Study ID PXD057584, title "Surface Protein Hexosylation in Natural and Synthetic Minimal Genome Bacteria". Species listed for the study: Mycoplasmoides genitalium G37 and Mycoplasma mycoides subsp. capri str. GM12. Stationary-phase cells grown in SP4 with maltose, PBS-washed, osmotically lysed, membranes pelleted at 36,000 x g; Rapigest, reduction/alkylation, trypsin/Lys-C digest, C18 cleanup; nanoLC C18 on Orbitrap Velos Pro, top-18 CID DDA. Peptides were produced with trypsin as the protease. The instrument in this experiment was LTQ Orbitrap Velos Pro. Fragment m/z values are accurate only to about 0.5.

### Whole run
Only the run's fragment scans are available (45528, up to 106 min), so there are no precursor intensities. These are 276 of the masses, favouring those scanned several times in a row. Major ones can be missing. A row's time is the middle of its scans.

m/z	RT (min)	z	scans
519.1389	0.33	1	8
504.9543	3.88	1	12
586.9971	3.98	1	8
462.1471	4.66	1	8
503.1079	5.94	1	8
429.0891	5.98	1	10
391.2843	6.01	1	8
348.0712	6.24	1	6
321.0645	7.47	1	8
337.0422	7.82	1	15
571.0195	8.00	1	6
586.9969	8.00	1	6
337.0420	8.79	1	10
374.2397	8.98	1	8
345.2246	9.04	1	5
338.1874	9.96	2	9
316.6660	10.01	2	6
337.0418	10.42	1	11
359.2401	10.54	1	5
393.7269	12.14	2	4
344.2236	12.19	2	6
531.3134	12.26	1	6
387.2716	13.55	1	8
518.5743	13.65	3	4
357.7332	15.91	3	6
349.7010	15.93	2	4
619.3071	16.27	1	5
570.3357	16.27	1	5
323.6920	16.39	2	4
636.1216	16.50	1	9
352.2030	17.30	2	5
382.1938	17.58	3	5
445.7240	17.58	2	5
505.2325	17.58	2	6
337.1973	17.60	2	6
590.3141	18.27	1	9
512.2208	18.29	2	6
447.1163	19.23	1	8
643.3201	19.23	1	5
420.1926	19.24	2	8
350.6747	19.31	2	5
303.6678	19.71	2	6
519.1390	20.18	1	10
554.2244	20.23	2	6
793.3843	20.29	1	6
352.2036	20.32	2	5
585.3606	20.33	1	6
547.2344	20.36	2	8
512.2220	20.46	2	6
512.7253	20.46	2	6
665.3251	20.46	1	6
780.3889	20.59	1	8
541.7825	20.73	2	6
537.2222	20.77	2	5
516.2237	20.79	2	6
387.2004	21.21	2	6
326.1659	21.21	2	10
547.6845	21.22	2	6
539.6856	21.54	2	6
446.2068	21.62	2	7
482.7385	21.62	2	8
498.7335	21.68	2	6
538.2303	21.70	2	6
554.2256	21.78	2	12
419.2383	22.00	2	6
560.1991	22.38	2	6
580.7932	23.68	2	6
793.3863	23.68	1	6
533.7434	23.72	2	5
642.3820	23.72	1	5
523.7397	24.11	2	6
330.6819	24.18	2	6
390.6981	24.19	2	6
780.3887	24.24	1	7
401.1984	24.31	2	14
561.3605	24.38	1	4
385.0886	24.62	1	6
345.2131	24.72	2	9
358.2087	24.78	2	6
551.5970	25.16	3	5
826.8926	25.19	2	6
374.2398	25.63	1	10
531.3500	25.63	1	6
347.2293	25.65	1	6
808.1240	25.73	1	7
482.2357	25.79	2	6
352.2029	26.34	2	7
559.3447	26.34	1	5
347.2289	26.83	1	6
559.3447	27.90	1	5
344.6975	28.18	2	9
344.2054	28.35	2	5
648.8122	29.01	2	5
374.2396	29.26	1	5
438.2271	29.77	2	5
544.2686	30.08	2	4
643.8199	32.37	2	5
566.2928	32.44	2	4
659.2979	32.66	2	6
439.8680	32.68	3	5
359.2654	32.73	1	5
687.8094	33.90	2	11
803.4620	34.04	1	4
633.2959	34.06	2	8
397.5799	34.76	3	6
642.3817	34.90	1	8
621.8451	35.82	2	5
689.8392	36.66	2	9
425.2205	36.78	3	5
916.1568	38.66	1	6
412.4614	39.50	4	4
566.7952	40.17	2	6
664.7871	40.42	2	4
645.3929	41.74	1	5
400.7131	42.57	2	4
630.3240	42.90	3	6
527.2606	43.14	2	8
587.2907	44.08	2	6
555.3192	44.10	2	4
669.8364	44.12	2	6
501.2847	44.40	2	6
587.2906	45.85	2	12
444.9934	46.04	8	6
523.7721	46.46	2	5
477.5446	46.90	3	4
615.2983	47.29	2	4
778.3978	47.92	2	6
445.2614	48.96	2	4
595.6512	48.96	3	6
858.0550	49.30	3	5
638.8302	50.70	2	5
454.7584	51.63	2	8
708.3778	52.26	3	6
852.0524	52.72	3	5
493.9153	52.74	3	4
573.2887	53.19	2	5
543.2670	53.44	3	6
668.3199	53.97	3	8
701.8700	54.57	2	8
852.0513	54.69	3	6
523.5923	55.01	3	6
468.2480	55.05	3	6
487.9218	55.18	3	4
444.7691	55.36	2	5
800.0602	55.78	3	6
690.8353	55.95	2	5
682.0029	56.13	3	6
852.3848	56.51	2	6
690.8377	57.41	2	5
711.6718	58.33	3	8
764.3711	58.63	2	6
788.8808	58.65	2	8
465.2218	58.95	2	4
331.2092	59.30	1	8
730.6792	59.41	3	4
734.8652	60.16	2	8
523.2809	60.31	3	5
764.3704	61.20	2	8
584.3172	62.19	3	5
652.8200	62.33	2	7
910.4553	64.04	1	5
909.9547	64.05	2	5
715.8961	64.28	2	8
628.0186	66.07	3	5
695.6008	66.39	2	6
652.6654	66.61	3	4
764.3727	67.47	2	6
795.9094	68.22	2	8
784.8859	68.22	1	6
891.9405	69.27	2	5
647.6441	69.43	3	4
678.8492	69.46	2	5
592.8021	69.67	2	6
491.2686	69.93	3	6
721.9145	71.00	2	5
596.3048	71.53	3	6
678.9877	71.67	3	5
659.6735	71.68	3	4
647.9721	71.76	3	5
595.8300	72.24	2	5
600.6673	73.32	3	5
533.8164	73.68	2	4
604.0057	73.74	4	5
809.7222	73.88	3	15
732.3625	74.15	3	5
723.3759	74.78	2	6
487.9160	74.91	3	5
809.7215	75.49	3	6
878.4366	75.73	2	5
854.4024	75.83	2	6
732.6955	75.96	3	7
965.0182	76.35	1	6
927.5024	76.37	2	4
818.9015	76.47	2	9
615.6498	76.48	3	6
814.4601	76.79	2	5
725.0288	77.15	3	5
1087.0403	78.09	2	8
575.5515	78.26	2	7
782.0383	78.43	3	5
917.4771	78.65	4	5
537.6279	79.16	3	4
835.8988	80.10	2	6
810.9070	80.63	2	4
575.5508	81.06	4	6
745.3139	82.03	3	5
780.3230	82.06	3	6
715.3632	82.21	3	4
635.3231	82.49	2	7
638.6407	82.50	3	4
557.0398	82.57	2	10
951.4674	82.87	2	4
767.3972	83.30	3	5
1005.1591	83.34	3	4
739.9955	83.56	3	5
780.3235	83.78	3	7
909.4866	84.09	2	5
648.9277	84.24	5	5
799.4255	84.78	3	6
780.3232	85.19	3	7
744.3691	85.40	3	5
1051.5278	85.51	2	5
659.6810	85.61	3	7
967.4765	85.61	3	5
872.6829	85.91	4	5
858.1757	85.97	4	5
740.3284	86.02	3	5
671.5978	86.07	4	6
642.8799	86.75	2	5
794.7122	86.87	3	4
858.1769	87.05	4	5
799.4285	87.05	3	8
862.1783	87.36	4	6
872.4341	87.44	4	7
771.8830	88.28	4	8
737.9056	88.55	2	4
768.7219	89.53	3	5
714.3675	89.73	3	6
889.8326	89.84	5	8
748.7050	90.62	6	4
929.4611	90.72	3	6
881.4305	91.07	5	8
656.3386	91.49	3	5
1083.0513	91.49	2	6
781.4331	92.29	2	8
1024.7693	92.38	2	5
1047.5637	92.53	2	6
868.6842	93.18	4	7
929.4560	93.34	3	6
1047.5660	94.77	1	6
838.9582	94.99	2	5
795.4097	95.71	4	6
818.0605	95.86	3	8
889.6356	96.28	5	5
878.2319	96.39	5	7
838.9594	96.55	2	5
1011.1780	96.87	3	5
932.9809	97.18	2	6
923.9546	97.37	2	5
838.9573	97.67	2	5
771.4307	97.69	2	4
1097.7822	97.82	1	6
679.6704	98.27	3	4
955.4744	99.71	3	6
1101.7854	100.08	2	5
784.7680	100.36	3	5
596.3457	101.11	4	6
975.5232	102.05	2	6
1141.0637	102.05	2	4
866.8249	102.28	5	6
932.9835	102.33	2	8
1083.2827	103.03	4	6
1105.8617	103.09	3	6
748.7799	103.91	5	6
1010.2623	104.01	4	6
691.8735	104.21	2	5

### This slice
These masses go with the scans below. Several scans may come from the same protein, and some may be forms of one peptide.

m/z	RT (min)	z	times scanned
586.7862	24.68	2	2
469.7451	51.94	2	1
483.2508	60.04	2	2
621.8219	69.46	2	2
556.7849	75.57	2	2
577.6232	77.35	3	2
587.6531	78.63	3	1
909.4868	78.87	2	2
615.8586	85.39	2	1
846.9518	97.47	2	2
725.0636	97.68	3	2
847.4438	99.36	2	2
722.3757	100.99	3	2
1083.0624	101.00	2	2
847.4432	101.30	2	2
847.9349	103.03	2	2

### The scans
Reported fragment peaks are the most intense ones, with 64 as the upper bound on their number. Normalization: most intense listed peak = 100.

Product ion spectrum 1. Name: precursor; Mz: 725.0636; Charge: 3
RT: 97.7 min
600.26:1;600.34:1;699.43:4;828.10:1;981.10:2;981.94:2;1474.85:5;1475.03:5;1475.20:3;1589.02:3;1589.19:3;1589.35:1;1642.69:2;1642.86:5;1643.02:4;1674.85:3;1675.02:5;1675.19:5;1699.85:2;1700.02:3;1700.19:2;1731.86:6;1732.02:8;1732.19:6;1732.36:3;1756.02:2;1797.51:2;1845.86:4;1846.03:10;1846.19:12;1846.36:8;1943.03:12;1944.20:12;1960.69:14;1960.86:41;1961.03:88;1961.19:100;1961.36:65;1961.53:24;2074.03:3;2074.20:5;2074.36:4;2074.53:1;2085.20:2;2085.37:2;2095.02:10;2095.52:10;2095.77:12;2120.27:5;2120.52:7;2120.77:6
ID: VIDNGSLYLDLLEKPENLK 90%
Protein: Lipoprotein (TS59_0109, A0AAE2JT54, Mycoplasma mycoides)
Peak identities: 600.34 -> y5; 699.43 -> b7; 981.10 -> y17^2; 1475.03 -> y12; 1675.02 -> y14; 1732.02 -> y15; 1846.19 -> y16; 1943.03 -> y17-H2O; 1944.20 -> y17-H2O+i; 1961.19 -> y17; 2074.20 -> y18

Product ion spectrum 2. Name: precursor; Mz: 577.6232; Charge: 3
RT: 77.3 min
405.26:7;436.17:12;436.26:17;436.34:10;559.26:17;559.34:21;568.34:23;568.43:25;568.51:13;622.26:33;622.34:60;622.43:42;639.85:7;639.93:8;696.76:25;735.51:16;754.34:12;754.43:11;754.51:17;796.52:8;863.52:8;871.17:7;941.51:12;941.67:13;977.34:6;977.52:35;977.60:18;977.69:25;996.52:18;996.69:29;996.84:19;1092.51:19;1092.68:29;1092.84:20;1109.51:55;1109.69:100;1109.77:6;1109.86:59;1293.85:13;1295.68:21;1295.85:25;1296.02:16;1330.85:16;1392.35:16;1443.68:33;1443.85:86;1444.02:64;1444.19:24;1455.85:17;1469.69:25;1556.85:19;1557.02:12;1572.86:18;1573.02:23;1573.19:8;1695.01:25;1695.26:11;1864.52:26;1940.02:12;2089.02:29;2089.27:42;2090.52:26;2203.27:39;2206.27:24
ID: RVPNTWNQLWC[Carbamidomethyl]TR 90%
Protein: Membrane protein (TS59_0412, A0AAE2EI88, Mycoplasma mycoides)
Peak identities: 436.26 -> y3; 568.43 -> b5; 622.34 -> y4; 735.51 -> y5; 754.51 -> b6; 863.52 -> y6; 977.52 -> y7; 996.69 -> b8; 1092.68 -> b9-NH3; 1109.69 -> b9; 1295.85 -> b10; 1455.85 -> b11; 1556.85 -> b12

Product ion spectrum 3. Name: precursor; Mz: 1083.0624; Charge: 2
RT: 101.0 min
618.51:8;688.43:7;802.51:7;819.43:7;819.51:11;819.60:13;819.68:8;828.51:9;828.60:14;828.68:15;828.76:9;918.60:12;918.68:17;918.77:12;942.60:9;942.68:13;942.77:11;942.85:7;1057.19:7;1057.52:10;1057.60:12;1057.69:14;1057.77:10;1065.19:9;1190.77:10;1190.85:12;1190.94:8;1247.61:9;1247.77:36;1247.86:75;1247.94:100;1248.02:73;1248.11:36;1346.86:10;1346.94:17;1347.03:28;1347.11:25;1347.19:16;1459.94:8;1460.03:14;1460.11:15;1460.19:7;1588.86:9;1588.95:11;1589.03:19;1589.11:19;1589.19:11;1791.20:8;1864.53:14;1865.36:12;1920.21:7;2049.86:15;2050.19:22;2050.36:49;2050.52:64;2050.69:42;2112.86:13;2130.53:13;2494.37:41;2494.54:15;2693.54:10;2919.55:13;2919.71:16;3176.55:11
ID: N[Deamidated]GQYIELVGTFNPLKDEVK 70% / NGQ[Deamidated]YIELVGTFNPLKDEVK 15% / none of these 15%
The doubt is over which residue is modified.
Protein: Small ribosomal subunit protein bS16 (rpsP, P62233, Mycoplasma mycoides)
Peak identities (top candidate): 618.51 -> y5; 688.43 -> b6-H2O; 802.51 -> b7-NH3; 819.60 -> b7; 828.68 -> y7; 918.68 -> b8; 942.68 -> y8; 1190.85 -> y10; 1247.94 -> y11; 1347.03 -> y12; 1460.11 -> y13; 1589.03 -> y14; 1791.20 -> b16; 1920.21 -> b17; 2050.52 -> y18

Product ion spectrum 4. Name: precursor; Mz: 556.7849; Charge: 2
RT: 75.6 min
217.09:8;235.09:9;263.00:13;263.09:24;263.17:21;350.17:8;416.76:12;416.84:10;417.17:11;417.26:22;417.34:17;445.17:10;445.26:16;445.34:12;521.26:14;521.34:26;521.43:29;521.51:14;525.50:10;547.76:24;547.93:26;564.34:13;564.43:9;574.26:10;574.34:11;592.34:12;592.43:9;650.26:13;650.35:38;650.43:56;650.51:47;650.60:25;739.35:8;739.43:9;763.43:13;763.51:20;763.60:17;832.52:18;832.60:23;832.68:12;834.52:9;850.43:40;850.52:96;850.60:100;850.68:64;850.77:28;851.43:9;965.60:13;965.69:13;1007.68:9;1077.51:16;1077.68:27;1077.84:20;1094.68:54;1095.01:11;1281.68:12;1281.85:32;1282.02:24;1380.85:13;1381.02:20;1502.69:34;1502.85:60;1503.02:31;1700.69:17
ID: FDSLEFLNK 99%
Protein: Membrane protein (TS59_0412, A0AAE2EI88, Mycoplasma mycoides)
Peak identities: 235.09 -> a2; 263.09 -> b2; 350.17 -> b3; 445.26 -> b4-H2O; 521.43 -> y4; 547.93 -> precursor-H2O^2; 564.34 -> a5; 574.34 -> b5-H2O; 592.34 -> b5; 650.43 -> y5; 739.43 -> b6; 763.51 -> y6; 832.60 -> y7-H2O; 834.52 -> b7-H2O; 850.60 -> y7; 965.69 -> y8

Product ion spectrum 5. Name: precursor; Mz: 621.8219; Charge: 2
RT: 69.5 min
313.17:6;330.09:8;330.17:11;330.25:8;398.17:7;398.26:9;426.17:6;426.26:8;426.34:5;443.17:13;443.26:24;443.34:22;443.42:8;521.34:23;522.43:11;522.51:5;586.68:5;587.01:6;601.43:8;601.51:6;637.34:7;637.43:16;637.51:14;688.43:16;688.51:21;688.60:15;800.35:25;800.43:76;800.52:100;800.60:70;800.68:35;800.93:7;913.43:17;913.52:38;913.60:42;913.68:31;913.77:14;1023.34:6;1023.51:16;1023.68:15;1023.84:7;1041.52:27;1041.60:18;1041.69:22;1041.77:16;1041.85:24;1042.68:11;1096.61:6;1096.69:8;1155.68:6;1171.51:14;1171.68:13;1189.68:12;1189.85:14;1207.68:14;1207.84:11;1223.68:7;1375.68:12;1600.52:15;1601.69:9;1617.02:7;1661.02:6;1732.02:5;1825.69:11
ID: SNQIYDYIVK 99%
Protein: Lipoprotein (TS59_0109, A0AAE2JT54, Mycoplasma mycoides)
Peak identities: 313.17 -> b3-NH3; 330.17 -> b3; 426.26 -> b4-NH3; 443.26 -> b4; 521.34 -> y8^2; 637.43 -> y5; 800.52 -> y6; 913.60 -> y7; 1023.68 -> y8-H2O; 1041.52 -> y8; 1096.69 -> b9; 1155.68 -> y9

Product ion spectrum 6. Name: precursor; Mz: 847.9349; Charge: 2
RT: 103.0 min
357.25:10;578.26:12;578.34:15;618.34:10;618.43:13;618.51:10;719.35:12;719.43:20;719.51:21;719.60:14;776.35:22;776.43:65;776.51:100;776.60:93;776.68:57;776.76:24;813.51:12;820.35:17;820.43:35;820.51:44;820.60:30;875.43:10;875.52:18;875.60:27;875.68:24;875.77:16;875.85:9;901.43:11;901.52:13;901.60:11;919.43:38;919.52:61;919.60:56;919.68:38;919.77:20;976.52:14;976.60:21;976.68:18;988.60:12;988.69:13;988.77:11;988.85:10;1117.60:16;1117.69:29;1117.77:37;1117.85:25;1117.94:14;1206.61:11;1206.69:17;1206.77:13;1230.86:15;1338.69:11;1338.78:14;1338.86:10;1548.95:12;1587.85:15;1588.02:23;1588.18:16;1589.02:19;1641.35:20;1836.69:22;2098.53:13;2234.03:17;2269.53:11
ID: N[Deamidated]GQ[Deamidated]YIELVGTFNPLK 85% / none of these 15%
Protein: Small ribosomal subunit protein bS16 (rpsP, P62233, Mycoplasma mycoides)
Peak identities: 357.25 -> y3; 578.34 -> b5; 618.43 -> y5; 719.51 -> y6; 776.51 -> y7; 820.51 -> b7; 875.60 -> y8; 901.52 -> b8-H2O; 919.52 -> b8; 976.60 -> b9; 988.69 -> y9; 1117.77 -> y10; 1206.69 -> b11-H2O; 1230.86 -> y11; 1338.78 -> b12; 1548.95 -> b14

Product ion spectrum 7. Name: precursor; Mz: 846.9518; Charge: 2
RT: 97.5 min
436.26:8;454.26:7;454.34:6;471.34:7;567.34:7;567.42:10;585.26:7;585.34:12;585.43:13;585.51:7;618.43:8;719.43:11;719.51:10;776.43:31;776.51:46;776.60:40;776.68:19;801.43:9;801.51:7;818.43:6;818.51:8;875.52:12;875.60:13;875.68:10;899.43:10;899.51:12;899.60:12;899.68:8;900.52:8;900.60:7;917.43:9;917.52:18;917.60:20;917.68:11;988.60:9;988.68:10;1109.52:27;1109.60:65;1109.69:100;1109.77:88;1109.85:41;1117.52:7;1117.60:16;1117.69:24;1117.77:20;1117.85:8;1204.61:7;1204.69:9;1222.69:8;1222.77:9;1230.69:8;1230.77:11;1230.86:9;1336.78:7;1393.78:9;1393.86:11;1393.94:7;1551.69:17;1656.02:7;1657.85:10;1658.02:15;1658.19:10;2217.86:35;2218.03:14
Compared with scan 6, the neutral mass is about 1.97 Da lighter. Recurring here: scan 6's y5, y6, y7, y8, y9, y10 and y11.
ID: NGQYIELVGTFNPLK 90%
Protein: Small ribosomal subunit protein bS16 (rpsP, P62233, Mycoplasma mycoides)
Peak identities: 454.26 -> y4-NH3; 471.34 -> y4; 618.43 -> y5; 719.43 -> y6; 776.51 -> y7; 801.43 -> b7-NH3; 818.51 -> b7; 875.60 -> y8; 899.60 -> b8-H2O; 917.60 -> b8; 988.68 -> y9; 1117.69 -> y10; 1204.69 -> b11-H2O; 1222.77 -> b11; 1230.77 -> y11; 1336.78 -> b12; 1393.86 -> y12

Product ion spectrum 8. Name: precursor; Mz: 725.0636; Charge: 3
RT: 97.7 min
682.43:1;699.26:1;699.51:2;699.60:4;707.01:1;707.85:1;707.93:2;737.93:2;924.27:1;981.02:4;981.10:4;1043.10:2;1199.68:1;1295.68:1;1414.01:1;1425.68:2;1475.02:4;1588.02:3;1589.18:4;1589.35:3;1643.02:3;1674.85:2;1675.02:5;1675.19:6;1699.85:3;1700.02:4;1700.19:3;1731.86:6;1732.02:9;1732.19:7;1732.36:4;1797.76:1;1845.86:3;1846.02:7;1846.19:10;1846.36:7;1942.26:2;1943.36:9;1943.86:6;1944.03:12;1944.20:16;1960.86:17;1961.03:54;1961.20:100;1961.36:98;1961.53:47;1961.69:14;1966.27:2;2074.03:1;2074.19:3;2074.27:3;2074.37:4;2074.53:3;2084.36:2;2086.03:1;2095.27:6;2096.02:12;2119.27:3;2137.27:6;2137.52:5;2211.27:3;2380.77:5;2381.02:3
Same precursor as scan 1 and at about the same time. Recurring here: scan 1's b7, y12, y14, y15, y16, y17, y17^2 and y18.
ID: VIDNGSLYLDLLEKPENLK 90%
Protein: Lipoprotein (TS59_0109, A0AAE2JT54, Mycoplasma mycoides)
Peak identities: 699.60 -> b7; 981.10 -> y17^2; 1475.02 -> y12; 1588.02 -> y13; 1675.19 -> y14; 1732.02 -> y15; 1846.19 -> y16; 1943.36 -> y17-H2O; 1944.20 -> y17-NH3; 1961.20 -> y17; 2074.37 -> y18

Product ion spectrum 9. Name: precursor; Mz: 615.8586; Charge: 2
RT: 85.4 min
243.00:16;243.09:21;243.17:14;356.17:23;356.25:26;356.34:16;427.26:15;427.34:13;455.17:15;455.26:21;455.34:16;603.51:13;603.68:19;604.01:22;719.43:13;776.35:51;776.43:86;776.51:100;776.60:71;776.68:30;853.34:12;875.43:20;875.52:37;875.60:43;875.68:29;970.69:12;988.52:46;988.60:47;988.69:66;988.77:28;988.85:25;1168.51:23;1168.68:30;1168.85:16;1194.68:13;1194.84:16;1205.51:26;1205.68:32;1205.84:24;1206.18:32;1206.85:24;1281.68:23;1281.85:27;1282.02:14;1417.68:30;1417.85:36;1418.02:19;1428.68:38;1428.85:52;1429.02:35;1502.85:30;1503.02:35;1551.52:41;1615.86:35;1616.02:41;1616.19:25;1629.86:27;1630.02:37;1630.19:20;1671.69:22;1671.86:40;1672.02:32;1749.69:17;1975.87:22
Compared with scan 7, the neutral mass is about 462.19 Da lighter. Recurring here: that scan's y6, y7, y8 and y9. Moved by the same mass: that scan's b7 to 356.25 (b3 here), b8 to 455.26 (b4 here).
ID: IELVGTFNPLK 70% / none of these 30%
Protein: Small ribosomal subunit protein bS16 (rpsP, P62233, Mycoplasma mycoides), if the peptide is right
Peak identities: 243.09 -> b2; 356.25 -> b3; 427.26 -> a4; 455.26 -> b4; 719.43 -> y6; 776.51 -> y7; 875.60 -> y8; 970.69 -> y9-H2O; 988.69 -> y9

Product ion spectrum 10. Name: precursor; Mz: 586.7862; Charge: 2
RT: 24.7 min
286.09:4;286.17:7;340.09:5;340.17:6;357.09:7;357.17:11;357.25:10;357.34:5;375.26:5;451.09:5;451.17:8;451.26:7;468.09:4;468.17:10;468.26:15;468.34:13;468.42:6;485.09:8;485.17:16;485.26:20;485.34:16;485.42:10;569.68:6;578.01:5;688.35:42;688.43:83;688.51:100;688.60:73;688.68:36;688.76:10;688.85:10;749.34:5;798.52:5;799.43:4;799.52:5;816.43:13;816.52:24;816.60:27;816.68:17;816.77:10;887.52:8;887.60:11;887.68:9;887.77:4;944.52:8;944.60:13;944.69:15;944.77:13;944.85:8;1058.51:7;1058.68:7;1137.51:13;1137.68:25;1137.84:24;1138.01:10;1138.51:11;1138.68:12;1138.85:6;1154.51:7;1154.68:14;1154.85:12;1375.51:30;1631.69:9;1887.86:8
ID: NNGAQPTDTVR 90%
Protein: Small ribosomal subunit protein bS16 (rpsP, P62233, Mycoplasma mycoides)
Peak identities: 286.17 -> b3; 340.17 -> b4-NH3; 357.17 -> b4; 375.26 -> y3; 468.26 -> b5-NH3; 485.26 -> b5; 578.01 -> precursor-H2O^2; 688.51 -> y6; 816.60 -> y7; 887.60 -> y8; 944.69 -> y9; 1058.68 -> y10

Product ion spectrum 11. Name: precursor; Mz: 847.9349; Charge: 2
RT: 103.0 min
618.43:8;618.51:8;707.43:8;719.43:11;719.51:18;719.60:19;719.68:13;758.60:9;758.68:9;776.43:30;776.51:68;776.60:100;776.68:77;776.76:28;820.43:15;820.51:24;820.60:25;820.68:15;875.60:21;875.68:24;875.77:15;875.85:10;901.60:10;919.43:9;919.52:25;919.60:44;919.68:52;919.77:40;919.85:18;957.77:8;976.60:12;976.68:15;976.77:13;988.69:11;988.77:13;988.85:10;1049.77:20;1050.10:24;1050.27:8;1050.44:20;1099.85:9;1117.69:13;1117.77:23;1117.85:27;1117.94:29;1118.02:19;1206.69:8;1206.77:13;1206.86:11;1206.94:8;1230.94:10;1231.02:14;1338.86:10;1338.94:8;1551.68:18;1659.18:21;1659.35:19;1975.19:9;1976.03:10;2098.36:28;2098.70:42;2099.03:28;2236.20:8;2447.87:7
Same precursor as scan 6 and at about the same time. Recurring here: that scan's b12, y5, y6, y7, y8, y9, y10 and y11.
ID: N[Deamidated]GQ[Deamidated]YIELVGTFNPLK 85% / none of these 15%
Protein: Small ribosomal subunit protein bS16 (rpsP, P62233, Mycoplasma mycoides)
Peak identities: 618.51 -> y5; 707.43 -> b6; 719.60 -> y6; 758.60 -> y7-H2O; 776.60 -> y7; 820.60 -> b7; 875.68 -> y8; 901.60 -> b8-H2O; 919.68 -> b8; 976.68 -> b9; 988.77 -> y9; 1049.77 -> a10; 1099.85 -> y10-H2O; 1117.94 -> y10; 1206.77 -> b11-H2O; 1231.02 -> y11; 1338.86 -> b12

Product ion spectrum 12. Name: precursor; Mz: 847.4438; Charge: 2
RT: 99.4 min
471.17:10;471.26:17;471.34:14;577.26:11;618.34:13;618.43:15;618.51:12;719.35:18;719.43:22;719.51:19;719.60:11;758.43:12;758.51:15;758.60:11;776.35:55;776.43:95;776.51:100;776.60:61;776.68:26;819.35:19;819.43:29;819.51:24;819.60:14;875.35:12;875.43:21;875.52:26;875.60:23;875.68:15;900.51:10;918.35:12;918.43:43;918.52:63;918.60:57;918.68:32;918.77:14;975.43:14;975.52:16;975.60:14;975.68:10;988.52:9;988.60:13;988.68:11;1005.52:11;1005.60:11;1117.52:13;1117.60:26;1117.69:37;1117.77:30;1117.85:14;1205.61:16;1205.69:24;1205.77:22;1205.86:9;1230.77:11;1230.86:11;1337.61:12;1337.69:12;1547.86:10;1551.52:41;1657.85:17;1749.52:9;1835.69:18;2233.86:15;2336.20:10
Compared with scan 6, the neutral mass is about 0.98 Da lighter. Shared peaks include that scan's y5, y6, y7, y8, y9, y10 and y11.
ID: N[Deamidated]GQYIELVGTFNPLK 80% / NGQ[Deamidated]YIELVGTFNPLK 15%
The doubt is over which residue is modified.
Protein: Small ribosomal subunit protein bS16 (rpsP, P62233, Mycoplasma mycoides)
Peak identities (top candidate): 471.26 -> y4; 577.26 -> b5; 618.43 -> y5; 719.43 -> y6; 758.51 -> y7-H2O; 776.51 -> y7; 819.43 -> b7; 875.52 -> y8; 900.51 -> b8-H2O; 918.52 -> b8; 975.52 -> b9; 988.60 -> y9; 1117.69 -> y10; 1205.69 -> b11-H2O; 1230.77 -> y11; 1337.69 -> b12; 1547.86 -> b14

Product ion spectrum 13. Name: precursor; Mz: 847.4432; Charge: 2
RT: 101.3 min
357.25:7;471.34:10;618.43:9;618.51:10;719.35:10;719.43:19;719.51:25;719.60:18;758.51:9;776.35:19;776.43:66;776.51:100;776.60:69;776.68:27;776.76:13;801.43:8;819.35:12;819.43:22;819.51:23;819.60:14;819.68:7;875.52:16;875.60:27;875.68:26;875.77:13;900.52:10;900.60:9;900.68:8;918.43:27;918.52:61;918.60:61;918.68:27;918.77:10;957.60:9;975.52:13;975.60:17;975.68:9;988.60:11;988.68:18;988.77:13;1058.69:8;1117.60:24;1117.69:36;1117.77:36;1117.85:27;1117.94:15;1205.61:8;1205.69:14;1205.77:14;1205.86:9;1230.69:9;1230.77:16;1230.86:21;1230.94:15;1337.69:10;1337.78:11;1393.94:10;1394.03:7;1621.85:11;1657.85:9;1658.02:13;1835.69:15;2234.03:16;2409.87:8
Compared with scan 6, the neutral mass is about 0.98 Da lighter. Shared peaks include that scan's y3, y5, y6, y7, y8, y9, y10 and y11.
ID: N[Deamidated]GQYIELVGTFNPLK 90% / NGQ[Deamidated]YIELVGTFNPLK 5%
The doubt is over which residue is modified.
Protein: Small ribosomal subunit protein bS16 (rpsP, P62233, Mycoplasma mycoides)
Peak identities (top candidate): 357.25 -> y3; 471.34 -> y4; 618.51 -> y5; 719.51 -> y6; 758.51 -> y7-H2O; 776.51 -> y7; 801.43 -> b7-H2O; 819.51 -> b7; 875.60 -> y8; 900.52 -> b8-H2O; 918.52 -> b8; 957.60 -> b9-H2O; 975.60 -> b9; 988.68 -> y9; 1058.69 -> b10-H2O; 1117.77 -> y10; 1205.77 -> b11-H2O; 1230.86 -> y11; 1337.78 -> b12; 1393.94 -> y12

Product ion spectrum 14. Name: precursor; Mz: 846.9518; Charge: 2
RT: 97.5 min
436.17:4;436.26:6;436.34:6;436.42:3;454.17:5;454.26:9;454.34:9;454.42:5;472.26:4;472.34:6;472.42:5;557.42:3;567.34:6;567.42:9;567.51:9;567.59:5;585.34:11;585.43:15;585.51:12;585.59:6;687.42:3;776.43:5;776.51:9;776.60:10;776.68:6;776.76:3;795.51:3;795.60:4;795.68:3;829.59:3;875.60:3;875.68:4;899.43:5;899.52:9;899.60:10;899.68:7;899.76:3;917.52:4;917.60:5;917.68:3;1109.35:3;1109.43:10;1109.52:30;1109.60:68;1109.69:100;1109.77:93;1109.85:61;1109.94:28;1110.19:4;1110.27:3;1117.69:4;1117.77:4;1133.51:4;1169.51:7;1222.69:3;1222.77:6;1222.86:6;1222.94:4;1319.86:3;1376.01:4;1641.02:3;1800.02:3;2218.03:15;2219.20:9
Same precursor as scan 7 and at about the same time. Recurring here: that scan's b8, b11, y7, y8 and y10.
ID: NGQYIELVGTFNPLK 90%
Protein: Small ribosomal subunit protein bS16 (rpsP, P62233, Mycoplasma mycoides)
Peak identities: 454.34 -> y4-NH3; 687.42 -> b6-H2O; 776.60 -> y7; 875.68 -> y8; 899.60 -> b8-H2O; 917.60 -> b8; 1117.77 -> y10; 1222.86 -> b11; 1319.86 -> b12-NH3; 1376.01 -> y12-H2O

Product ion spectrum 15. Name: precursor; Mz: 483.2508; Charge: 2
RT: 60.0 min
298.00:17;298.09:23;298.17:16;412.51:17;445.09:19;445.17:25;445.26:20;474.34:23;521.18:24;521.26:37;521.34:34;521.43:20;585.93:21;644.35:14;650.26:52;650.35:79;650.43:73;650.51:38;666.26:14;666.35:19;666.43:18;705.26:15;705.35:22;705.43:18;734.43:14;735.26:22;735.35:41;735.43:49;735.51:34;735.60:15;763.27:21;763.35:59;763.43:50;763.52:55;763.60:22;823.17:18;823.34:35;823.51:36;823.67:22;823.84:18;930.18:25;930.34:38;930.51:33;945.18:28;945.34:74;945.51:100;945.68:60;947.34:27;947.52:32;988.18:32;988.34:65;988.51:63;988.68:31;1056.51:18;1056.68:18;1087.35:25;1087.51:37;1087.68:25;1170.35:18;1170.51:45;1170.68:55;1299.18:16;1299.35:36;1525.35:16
Compared with scan 4, this peptide measures about 147.07 Da lighter. Shared peaks include scan 4's y4, y5 and y6. Moved by the same mass: scan 4's b5 to 445.17 (b4 here).
ID: DSLEFLNK 75% / none of these 25%
Protein: Membrane protein (TS59_0412, A0AAE2EI88, Mycoplasma mycoides), if the peptide is right
Peak identities: 298.09 -> b3-H2O; 445.17 -> b4; 474.34 -> precursor-H2O^2; 521.26 -> y4; 650.35 -> y5; 705.35 -> b6; 763.35 -> y6

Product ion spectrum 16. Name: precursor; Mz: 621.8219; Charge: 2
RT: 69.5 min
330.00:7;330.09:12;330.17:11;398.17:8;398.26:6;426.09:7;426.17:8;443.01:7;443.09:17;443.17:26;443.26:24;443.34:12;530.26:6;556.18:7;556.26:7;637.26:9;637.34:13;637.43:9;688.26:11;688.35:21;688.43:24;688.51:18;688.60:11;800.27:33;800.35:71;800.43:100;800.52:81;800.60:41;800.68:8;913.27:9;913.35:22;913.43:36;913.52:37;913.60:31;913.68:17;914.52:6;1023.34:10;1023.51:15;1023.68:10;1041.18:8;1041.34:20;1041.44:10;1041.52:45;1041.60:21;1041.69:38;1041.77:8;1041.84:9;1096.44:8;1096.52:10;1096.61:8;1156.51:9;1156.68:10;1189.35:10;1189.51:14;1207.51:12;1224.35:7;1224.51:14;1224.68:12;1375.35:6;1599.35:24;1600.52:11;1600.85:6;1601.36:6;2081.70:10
Same precursor as scan 5 and at about the same time. The peaks in common include that scan's b3, b4, b9, y5, y6, y7 and y8.
ID: SNQIYDYIVK 99%
Protein: Lipoprotein (TS59_0109, A0AAE2JT54, Mycoplasma mycoides)
Peak identities: 330.09 -> b3; 426.17 -> b4-NH3; 443.17 -> b4; 637.34 -> y5; 800.43 -> y6; 913.52 -> y7; 1023.51 -> y8-H2O; 1041.52 -> y8; 1096.52 -> b9

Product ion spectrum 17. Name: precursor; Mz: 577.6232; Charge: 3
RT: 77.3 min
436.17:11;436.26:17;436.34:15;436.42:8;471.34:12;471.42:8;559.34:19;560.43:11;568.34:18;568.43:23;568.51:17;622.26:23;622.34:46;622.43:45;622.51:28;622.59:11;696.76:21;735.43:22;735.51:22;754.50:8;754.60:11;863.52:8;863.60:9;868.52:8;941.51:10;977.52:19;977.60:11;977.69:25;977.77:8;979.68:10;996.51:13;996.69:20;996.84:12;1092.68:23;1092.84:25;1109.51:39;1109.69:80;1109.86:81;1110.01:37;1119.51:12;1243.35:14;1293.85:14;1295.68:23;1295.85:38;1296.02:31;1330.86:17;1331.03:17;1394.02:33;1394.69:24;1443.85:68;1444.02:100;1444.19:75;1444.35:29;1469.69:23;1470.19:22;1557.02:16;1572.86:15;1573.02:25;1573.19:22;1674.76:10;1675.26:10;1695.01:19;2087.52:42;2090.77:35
The same precursor as scan 2 and at about the same time. Shared peaks include scan 2's b9, b10, b12, y3, y4, y5, y6 and y7.
ID: RVPNTWNQLWC[Carbamidomethyl]TR 90%
Protein: Membrane protein (TS59_0412, A0AAE2EI88, Mycoplasma mycoides)
Peak identities: 436.26 -> y3; 568.43 -> b5; 622.34 -> y4; 735.43 -> y5; 754.60 -> b6; 863.60 -> y6; 868.52 -> b7; 977.69 -> y7; 996.69 -> b8; 1109.86 -> b9; 1295.85 -> b10; 1557.02 -> b12

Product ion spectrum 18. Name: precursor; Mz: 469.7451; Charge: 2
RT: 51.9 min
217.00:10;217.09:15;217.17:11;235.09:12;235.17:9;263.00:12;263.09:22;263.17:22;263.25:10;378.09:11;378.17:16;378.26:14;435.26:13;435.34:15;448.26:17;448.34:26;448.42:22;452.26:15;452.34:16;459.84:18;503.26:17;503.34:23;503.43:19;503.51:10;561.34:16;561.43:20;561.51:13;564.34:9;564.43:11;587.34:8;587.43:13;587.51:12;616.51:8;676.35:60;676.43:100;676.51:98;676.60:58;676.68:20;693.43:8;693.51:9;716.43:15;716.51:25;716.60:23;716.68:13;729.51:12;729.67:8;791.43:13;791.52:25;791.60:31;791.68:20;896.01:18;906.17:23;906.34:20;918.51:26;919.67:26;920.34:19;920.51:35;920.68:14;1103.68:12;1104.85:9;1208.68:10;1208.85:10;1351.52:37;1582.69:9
ID: FDDITSIK 90%
Protein: Lipoprotein (TS59_0109, A0AAE2JT54, Mycoplasma mycoides)
Peak identities: 235.09 -> a2; 263.09 -> b2; 378.17 -> b3; 448.34 -> y4; 561.43 -> y5; 676.43 -> y6; 791.60 -> y7

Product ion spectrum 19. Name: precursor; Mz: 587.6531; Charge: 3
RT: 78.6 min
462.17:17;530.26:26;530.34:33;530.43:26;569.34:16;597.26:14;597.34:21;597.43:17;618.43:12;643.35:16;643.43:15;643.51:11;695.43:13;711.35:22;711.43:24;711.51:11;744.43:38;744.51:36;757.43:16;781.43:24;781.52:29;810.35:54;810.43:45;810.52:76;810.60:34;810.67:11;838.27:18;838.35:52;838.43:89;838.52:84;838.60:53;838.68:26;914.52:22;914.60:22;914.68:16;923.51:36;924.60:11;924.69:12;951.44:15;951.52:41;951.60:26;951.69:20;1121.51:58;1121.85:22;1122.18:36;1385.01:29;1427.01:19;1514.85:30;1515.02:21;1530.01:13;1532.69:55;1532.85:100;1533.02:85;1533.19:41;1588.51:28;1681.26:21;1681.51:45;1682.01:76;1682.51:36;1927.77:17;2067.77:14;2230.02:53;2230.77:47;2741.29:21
ID: VEPTAVNVLGYEQITK 90%
Protein: Lipoprotein (TS59_0109, A0AAE2JT54, Mycoplasma mycoides)
Peak identities: 462.17 -> b9^2; 569.34 -> a6; 597.34 -> b6; 618.43 -> y5; 711.43 -> b7; 757.43 -> b14^2; 781.52 -> y6; 810.52 -> b8; 838.43 -> y7; 923.51 -> b9; 924.60 -> b9+i; 951.52 -> y8; 1514.85 -> y14-H2O; 1532.85 -> y14

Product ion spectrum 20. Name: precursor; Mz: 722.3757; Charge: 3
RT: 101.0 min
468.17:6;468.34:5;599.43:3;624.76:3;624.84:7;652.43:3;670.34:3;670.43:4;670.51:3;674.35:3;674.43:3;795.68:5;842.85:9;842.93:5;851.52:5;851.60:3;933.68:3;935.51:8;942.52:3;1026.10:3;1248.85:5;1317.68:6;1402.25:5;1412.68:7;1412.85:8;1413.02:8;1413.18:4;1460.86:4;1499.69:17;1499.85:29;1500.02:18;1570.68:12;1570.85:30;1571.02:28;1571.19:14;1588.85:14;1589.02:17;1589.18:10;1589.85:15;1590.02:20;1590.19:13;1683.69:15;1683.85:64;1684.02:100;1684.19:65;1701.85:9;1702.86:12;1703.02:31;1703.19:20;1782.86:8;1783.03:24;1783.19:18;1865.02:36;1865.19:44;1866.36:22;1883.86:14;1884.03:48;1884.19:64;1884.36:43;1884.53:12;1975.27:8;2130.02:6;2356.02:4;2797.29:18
ID: NGQYIELVGTFN[Deamidated]PLKDEVK 30% / none of these 70%
Protein: Small ribosomal subunit protein bS16 (rpsP, P62233, Mycoplasma mycoides), if the peptide is right
Peak identities: 624.84 -> y11^2; 674.43 -> y12^2; 795.68 -> y14^2; 933.68 -> y16^2; 1026.10 -> y18^2; 1248.85 -> y11; 1460.86 -> y13; 1590.02 -> y14; 1703.02 -> y15

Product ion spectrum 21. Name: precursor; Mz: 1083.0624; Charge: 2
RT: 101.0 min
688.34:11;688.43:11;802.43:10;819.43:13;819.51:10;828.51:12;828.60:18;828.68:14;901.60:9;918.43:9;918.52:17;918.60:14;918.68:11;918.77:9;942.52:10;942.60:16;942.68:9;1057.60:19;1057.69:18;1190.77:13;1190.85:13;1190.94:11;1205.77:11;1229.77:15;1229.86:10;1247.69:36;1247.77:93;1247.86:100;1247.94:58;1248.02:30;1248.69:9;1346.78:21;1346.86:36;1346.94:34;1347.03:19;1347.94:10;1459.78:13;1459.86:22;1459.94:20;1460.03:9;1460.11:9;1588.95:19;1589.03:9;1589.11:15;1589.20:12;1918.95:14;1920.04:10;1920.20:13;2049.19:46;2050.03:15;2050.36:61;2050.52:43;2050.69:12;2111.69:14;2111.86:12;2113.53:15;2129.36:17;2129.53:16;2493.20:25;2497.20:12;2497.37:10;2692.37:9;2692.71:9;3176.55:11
Against scan 13, the neutral mass is about 471.24 Da heavier. Shared peaks include that scan's b7 and b8. Moved by the same mass: that scan's y3 to 828.60 (y7 here), y4 to 942.60 (y8 here), y6 to 1190.85 (y10 here), y7 to 1247.86 (y11 here), y8 to 1346.86 (y12 here).
ID: N[Deamidated]GQYIELVGTFNPLKDEVK 65% / NGQ[Deamidated]YIELVGTFNPLKDEVK 20% / none of these 15%
The doubt is over which residue is modified.
Protein: Small ribosomal subunit protein bS16 (rpsP, P62233, Mycoplasma mycoides)
Peak identities (top candidate): 688.43 -> b6-H2O; 802.43 -> b7-NH3; 819.43 -> b7; 828.60 -> y7; 901.60 -> b8-NH3; 918.52 -> b8; 942.60 -> y8; 1190.85 -> y10; 1205.77 -> b11-H2O; 1229.77 -> y11-H2O; 1247.86 -> y11; 1346.86 -> y12; 1459.86 -> y13; 1588.95 -> y14; 1920.20 -> b17; 2050.52 -> y18

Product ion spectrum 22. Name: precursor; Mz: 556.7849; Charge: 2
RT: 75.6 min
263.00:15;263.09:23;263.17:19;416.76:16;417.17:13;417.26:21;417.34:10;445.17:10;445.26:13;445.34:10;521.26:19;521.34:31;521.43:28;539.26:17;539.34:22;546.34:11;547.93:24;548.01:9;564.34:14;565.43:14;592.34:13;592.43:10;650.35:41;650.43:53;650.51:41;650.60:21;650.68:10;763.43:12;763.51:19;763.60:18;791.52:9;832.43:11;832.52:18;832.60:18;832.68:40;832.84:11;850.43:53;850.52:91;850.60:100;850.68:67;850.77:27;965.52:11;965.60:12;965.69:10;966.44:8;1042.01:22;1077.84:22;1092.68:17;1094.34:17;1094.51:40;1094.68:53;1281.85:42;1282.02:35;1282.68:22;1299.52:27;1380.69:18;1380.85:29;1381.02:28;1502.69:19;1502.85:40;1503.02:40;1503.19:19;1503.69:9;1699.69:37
The same precursor as scan 4 and at about the same time. Recurring here: scan 4's b2, b5, y4, y5, y6, y7 and y8.
ID: FDSLEFLNK 90%
Protein: Membrane protein (TS59_0412, A0AAE2EI88, Mycoplasma mycoides)
Peak identities: 263.09 -> b2; 445.26 -> b4-H2O; 521.34 -> y4; 547.93 -> precursor-H2O^2; 564.34 -> a5; 592.34 -> b5; 650.43 -> y5; 763.51 -> y6; 832.52 -> y7-H2O; 850.60 -> y7; 965.60 -> y8

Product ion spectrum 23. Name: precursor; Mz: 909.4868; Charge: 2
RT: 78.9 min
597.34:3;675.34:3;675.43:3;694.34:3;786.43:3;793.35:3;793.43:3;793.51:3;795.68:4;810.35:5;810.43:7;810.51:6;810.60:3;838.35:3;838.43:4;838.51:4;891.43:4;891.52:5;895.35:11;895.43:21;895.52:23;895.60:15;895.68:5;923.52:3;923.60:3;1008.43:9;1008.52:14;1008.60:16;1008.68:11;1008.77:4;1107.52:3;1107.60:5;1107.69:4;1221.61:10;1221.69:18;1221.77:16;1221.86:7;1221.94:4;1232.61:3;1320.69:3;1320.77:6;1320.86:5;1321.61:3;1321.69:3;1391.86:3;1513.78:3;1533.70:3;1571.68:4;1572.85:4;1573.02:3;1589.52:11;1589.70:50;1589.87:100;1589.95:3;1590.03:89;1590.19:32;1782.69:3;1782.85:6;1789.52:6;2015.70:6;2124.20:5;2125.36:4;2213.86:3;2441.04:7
ID: VEPTAVNVLGYE[Carbamidomethyl]QITK 40% / VEPTAVNVLGYEQITK[Carbamidomethyl] 25% / none of these 35%
The doubt is over which residue is modified.
Protein: Lipoprotein (TS59_0109, A0AAE2JT54, Mycoplasma mycoides), if the peptide is right
Peak identities (top candidate): 597.34 -> b6; 675.34 -> y5; 694.34 -> b7-NH3; 793.51 -> b8-NH3; 795.68 -> y14^2; 810.43 -> b8; 838.43 -> y6; 895.52 -> y7; 923.52 -> b9; 1008.60 -> y8; 1107.60 -> y9; 1221.69 -> y10; 1320.77 -> y11; 1391.86 -> y12; 1573.02 -> y14-NH3; 1589.87 -> y14

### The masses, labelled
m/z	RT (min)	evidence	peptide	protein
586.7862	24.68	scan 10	NNGAQPTDTVR	rpsP
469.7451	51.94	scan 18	FDDITSIK	Lipoprotein (A0AAE2JT54)
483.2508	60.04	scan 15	DSLEFLNK (uncertain)	Membrane protein (A0AAE2EI88), if the peptide is right
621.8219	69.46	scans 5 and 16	SNQIYDYIVK	Lipoprotein (A0AAE2JT54)
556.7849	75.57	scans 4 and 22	FDSLEFLNK	Membrane protein (A0AAE2EI88)
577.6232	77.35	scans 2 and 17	RVPNTWNQLWC[Carbamidomethyl]TR	Membrane protein (A0AAE2EI88)
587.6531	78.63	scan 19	VEPTAVNVLGYEQITK	Lipoprotein (A0AAE2JT54)
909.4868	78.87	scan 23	VEPTAVNVLGYE[Carbamidomethyl]QITK (only a guess)	Lipoprotein (A0AAE2JT54), if the peptide is right
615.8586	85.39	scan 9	IELVGTFNPLK (uncertain)	rpsP, if the peptide is right
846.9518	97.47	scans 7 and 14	NGQYIELVGTFNPLK	rpsP
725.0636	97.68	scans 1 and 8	VIDNGSLYLDLLEKPENLK	Lipoprotein (A0AAE2JT54)
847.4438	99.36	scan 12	N[Deamidated]GQYIELVGTFNPLK (site uncertain)	rpsP
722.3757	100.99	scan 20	NGQYIELVGTFN[Deamidated]PLKDEVK (only a guess)	rpsP, if the peptide is right
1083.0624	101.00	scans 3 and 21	N[Deamidated]GQYIELVGTFNPLKDEVK (site uncertain)	rpsP
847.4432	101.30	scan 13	N[Deamidated]GQYIELVGTFNPLK (site uncertain)	rpsP
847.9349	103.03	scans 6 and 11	N[Deamidated]GQ[Deamidated]YIELVGTFNPLK	rpsP

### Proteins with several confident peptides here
- Scans 1, 5, 8, 16, 18 and 19: 4 peptides of Lipoprotein (TS59_0109, A0AAE2JT54, Mycoplasma mycoides). These scans cover residues 34-41, 134-149, 192-210 and 289-298 of its 368 residues. Scan 23 may belong here too.
- Scans 2, 4, 17 and 22: 2 peptides of Membrane protein (TS59_0412, A0AAE2EI88, Mycoplasma mycoides). These scans cover residues 199-220 of its 244 residues. Scan 15 may belong here too.
- Scans 3, 6, 7, 10, 11, 12, 13, 14 and 21: 3 peptides of Small ribosomal subunit protein bS16 (rpsP, P62233, Mycoplasma mycoides). These scans cover residues 29-47 and 58-68 of its 108 residues. Scans 9 and 20 may belong here too.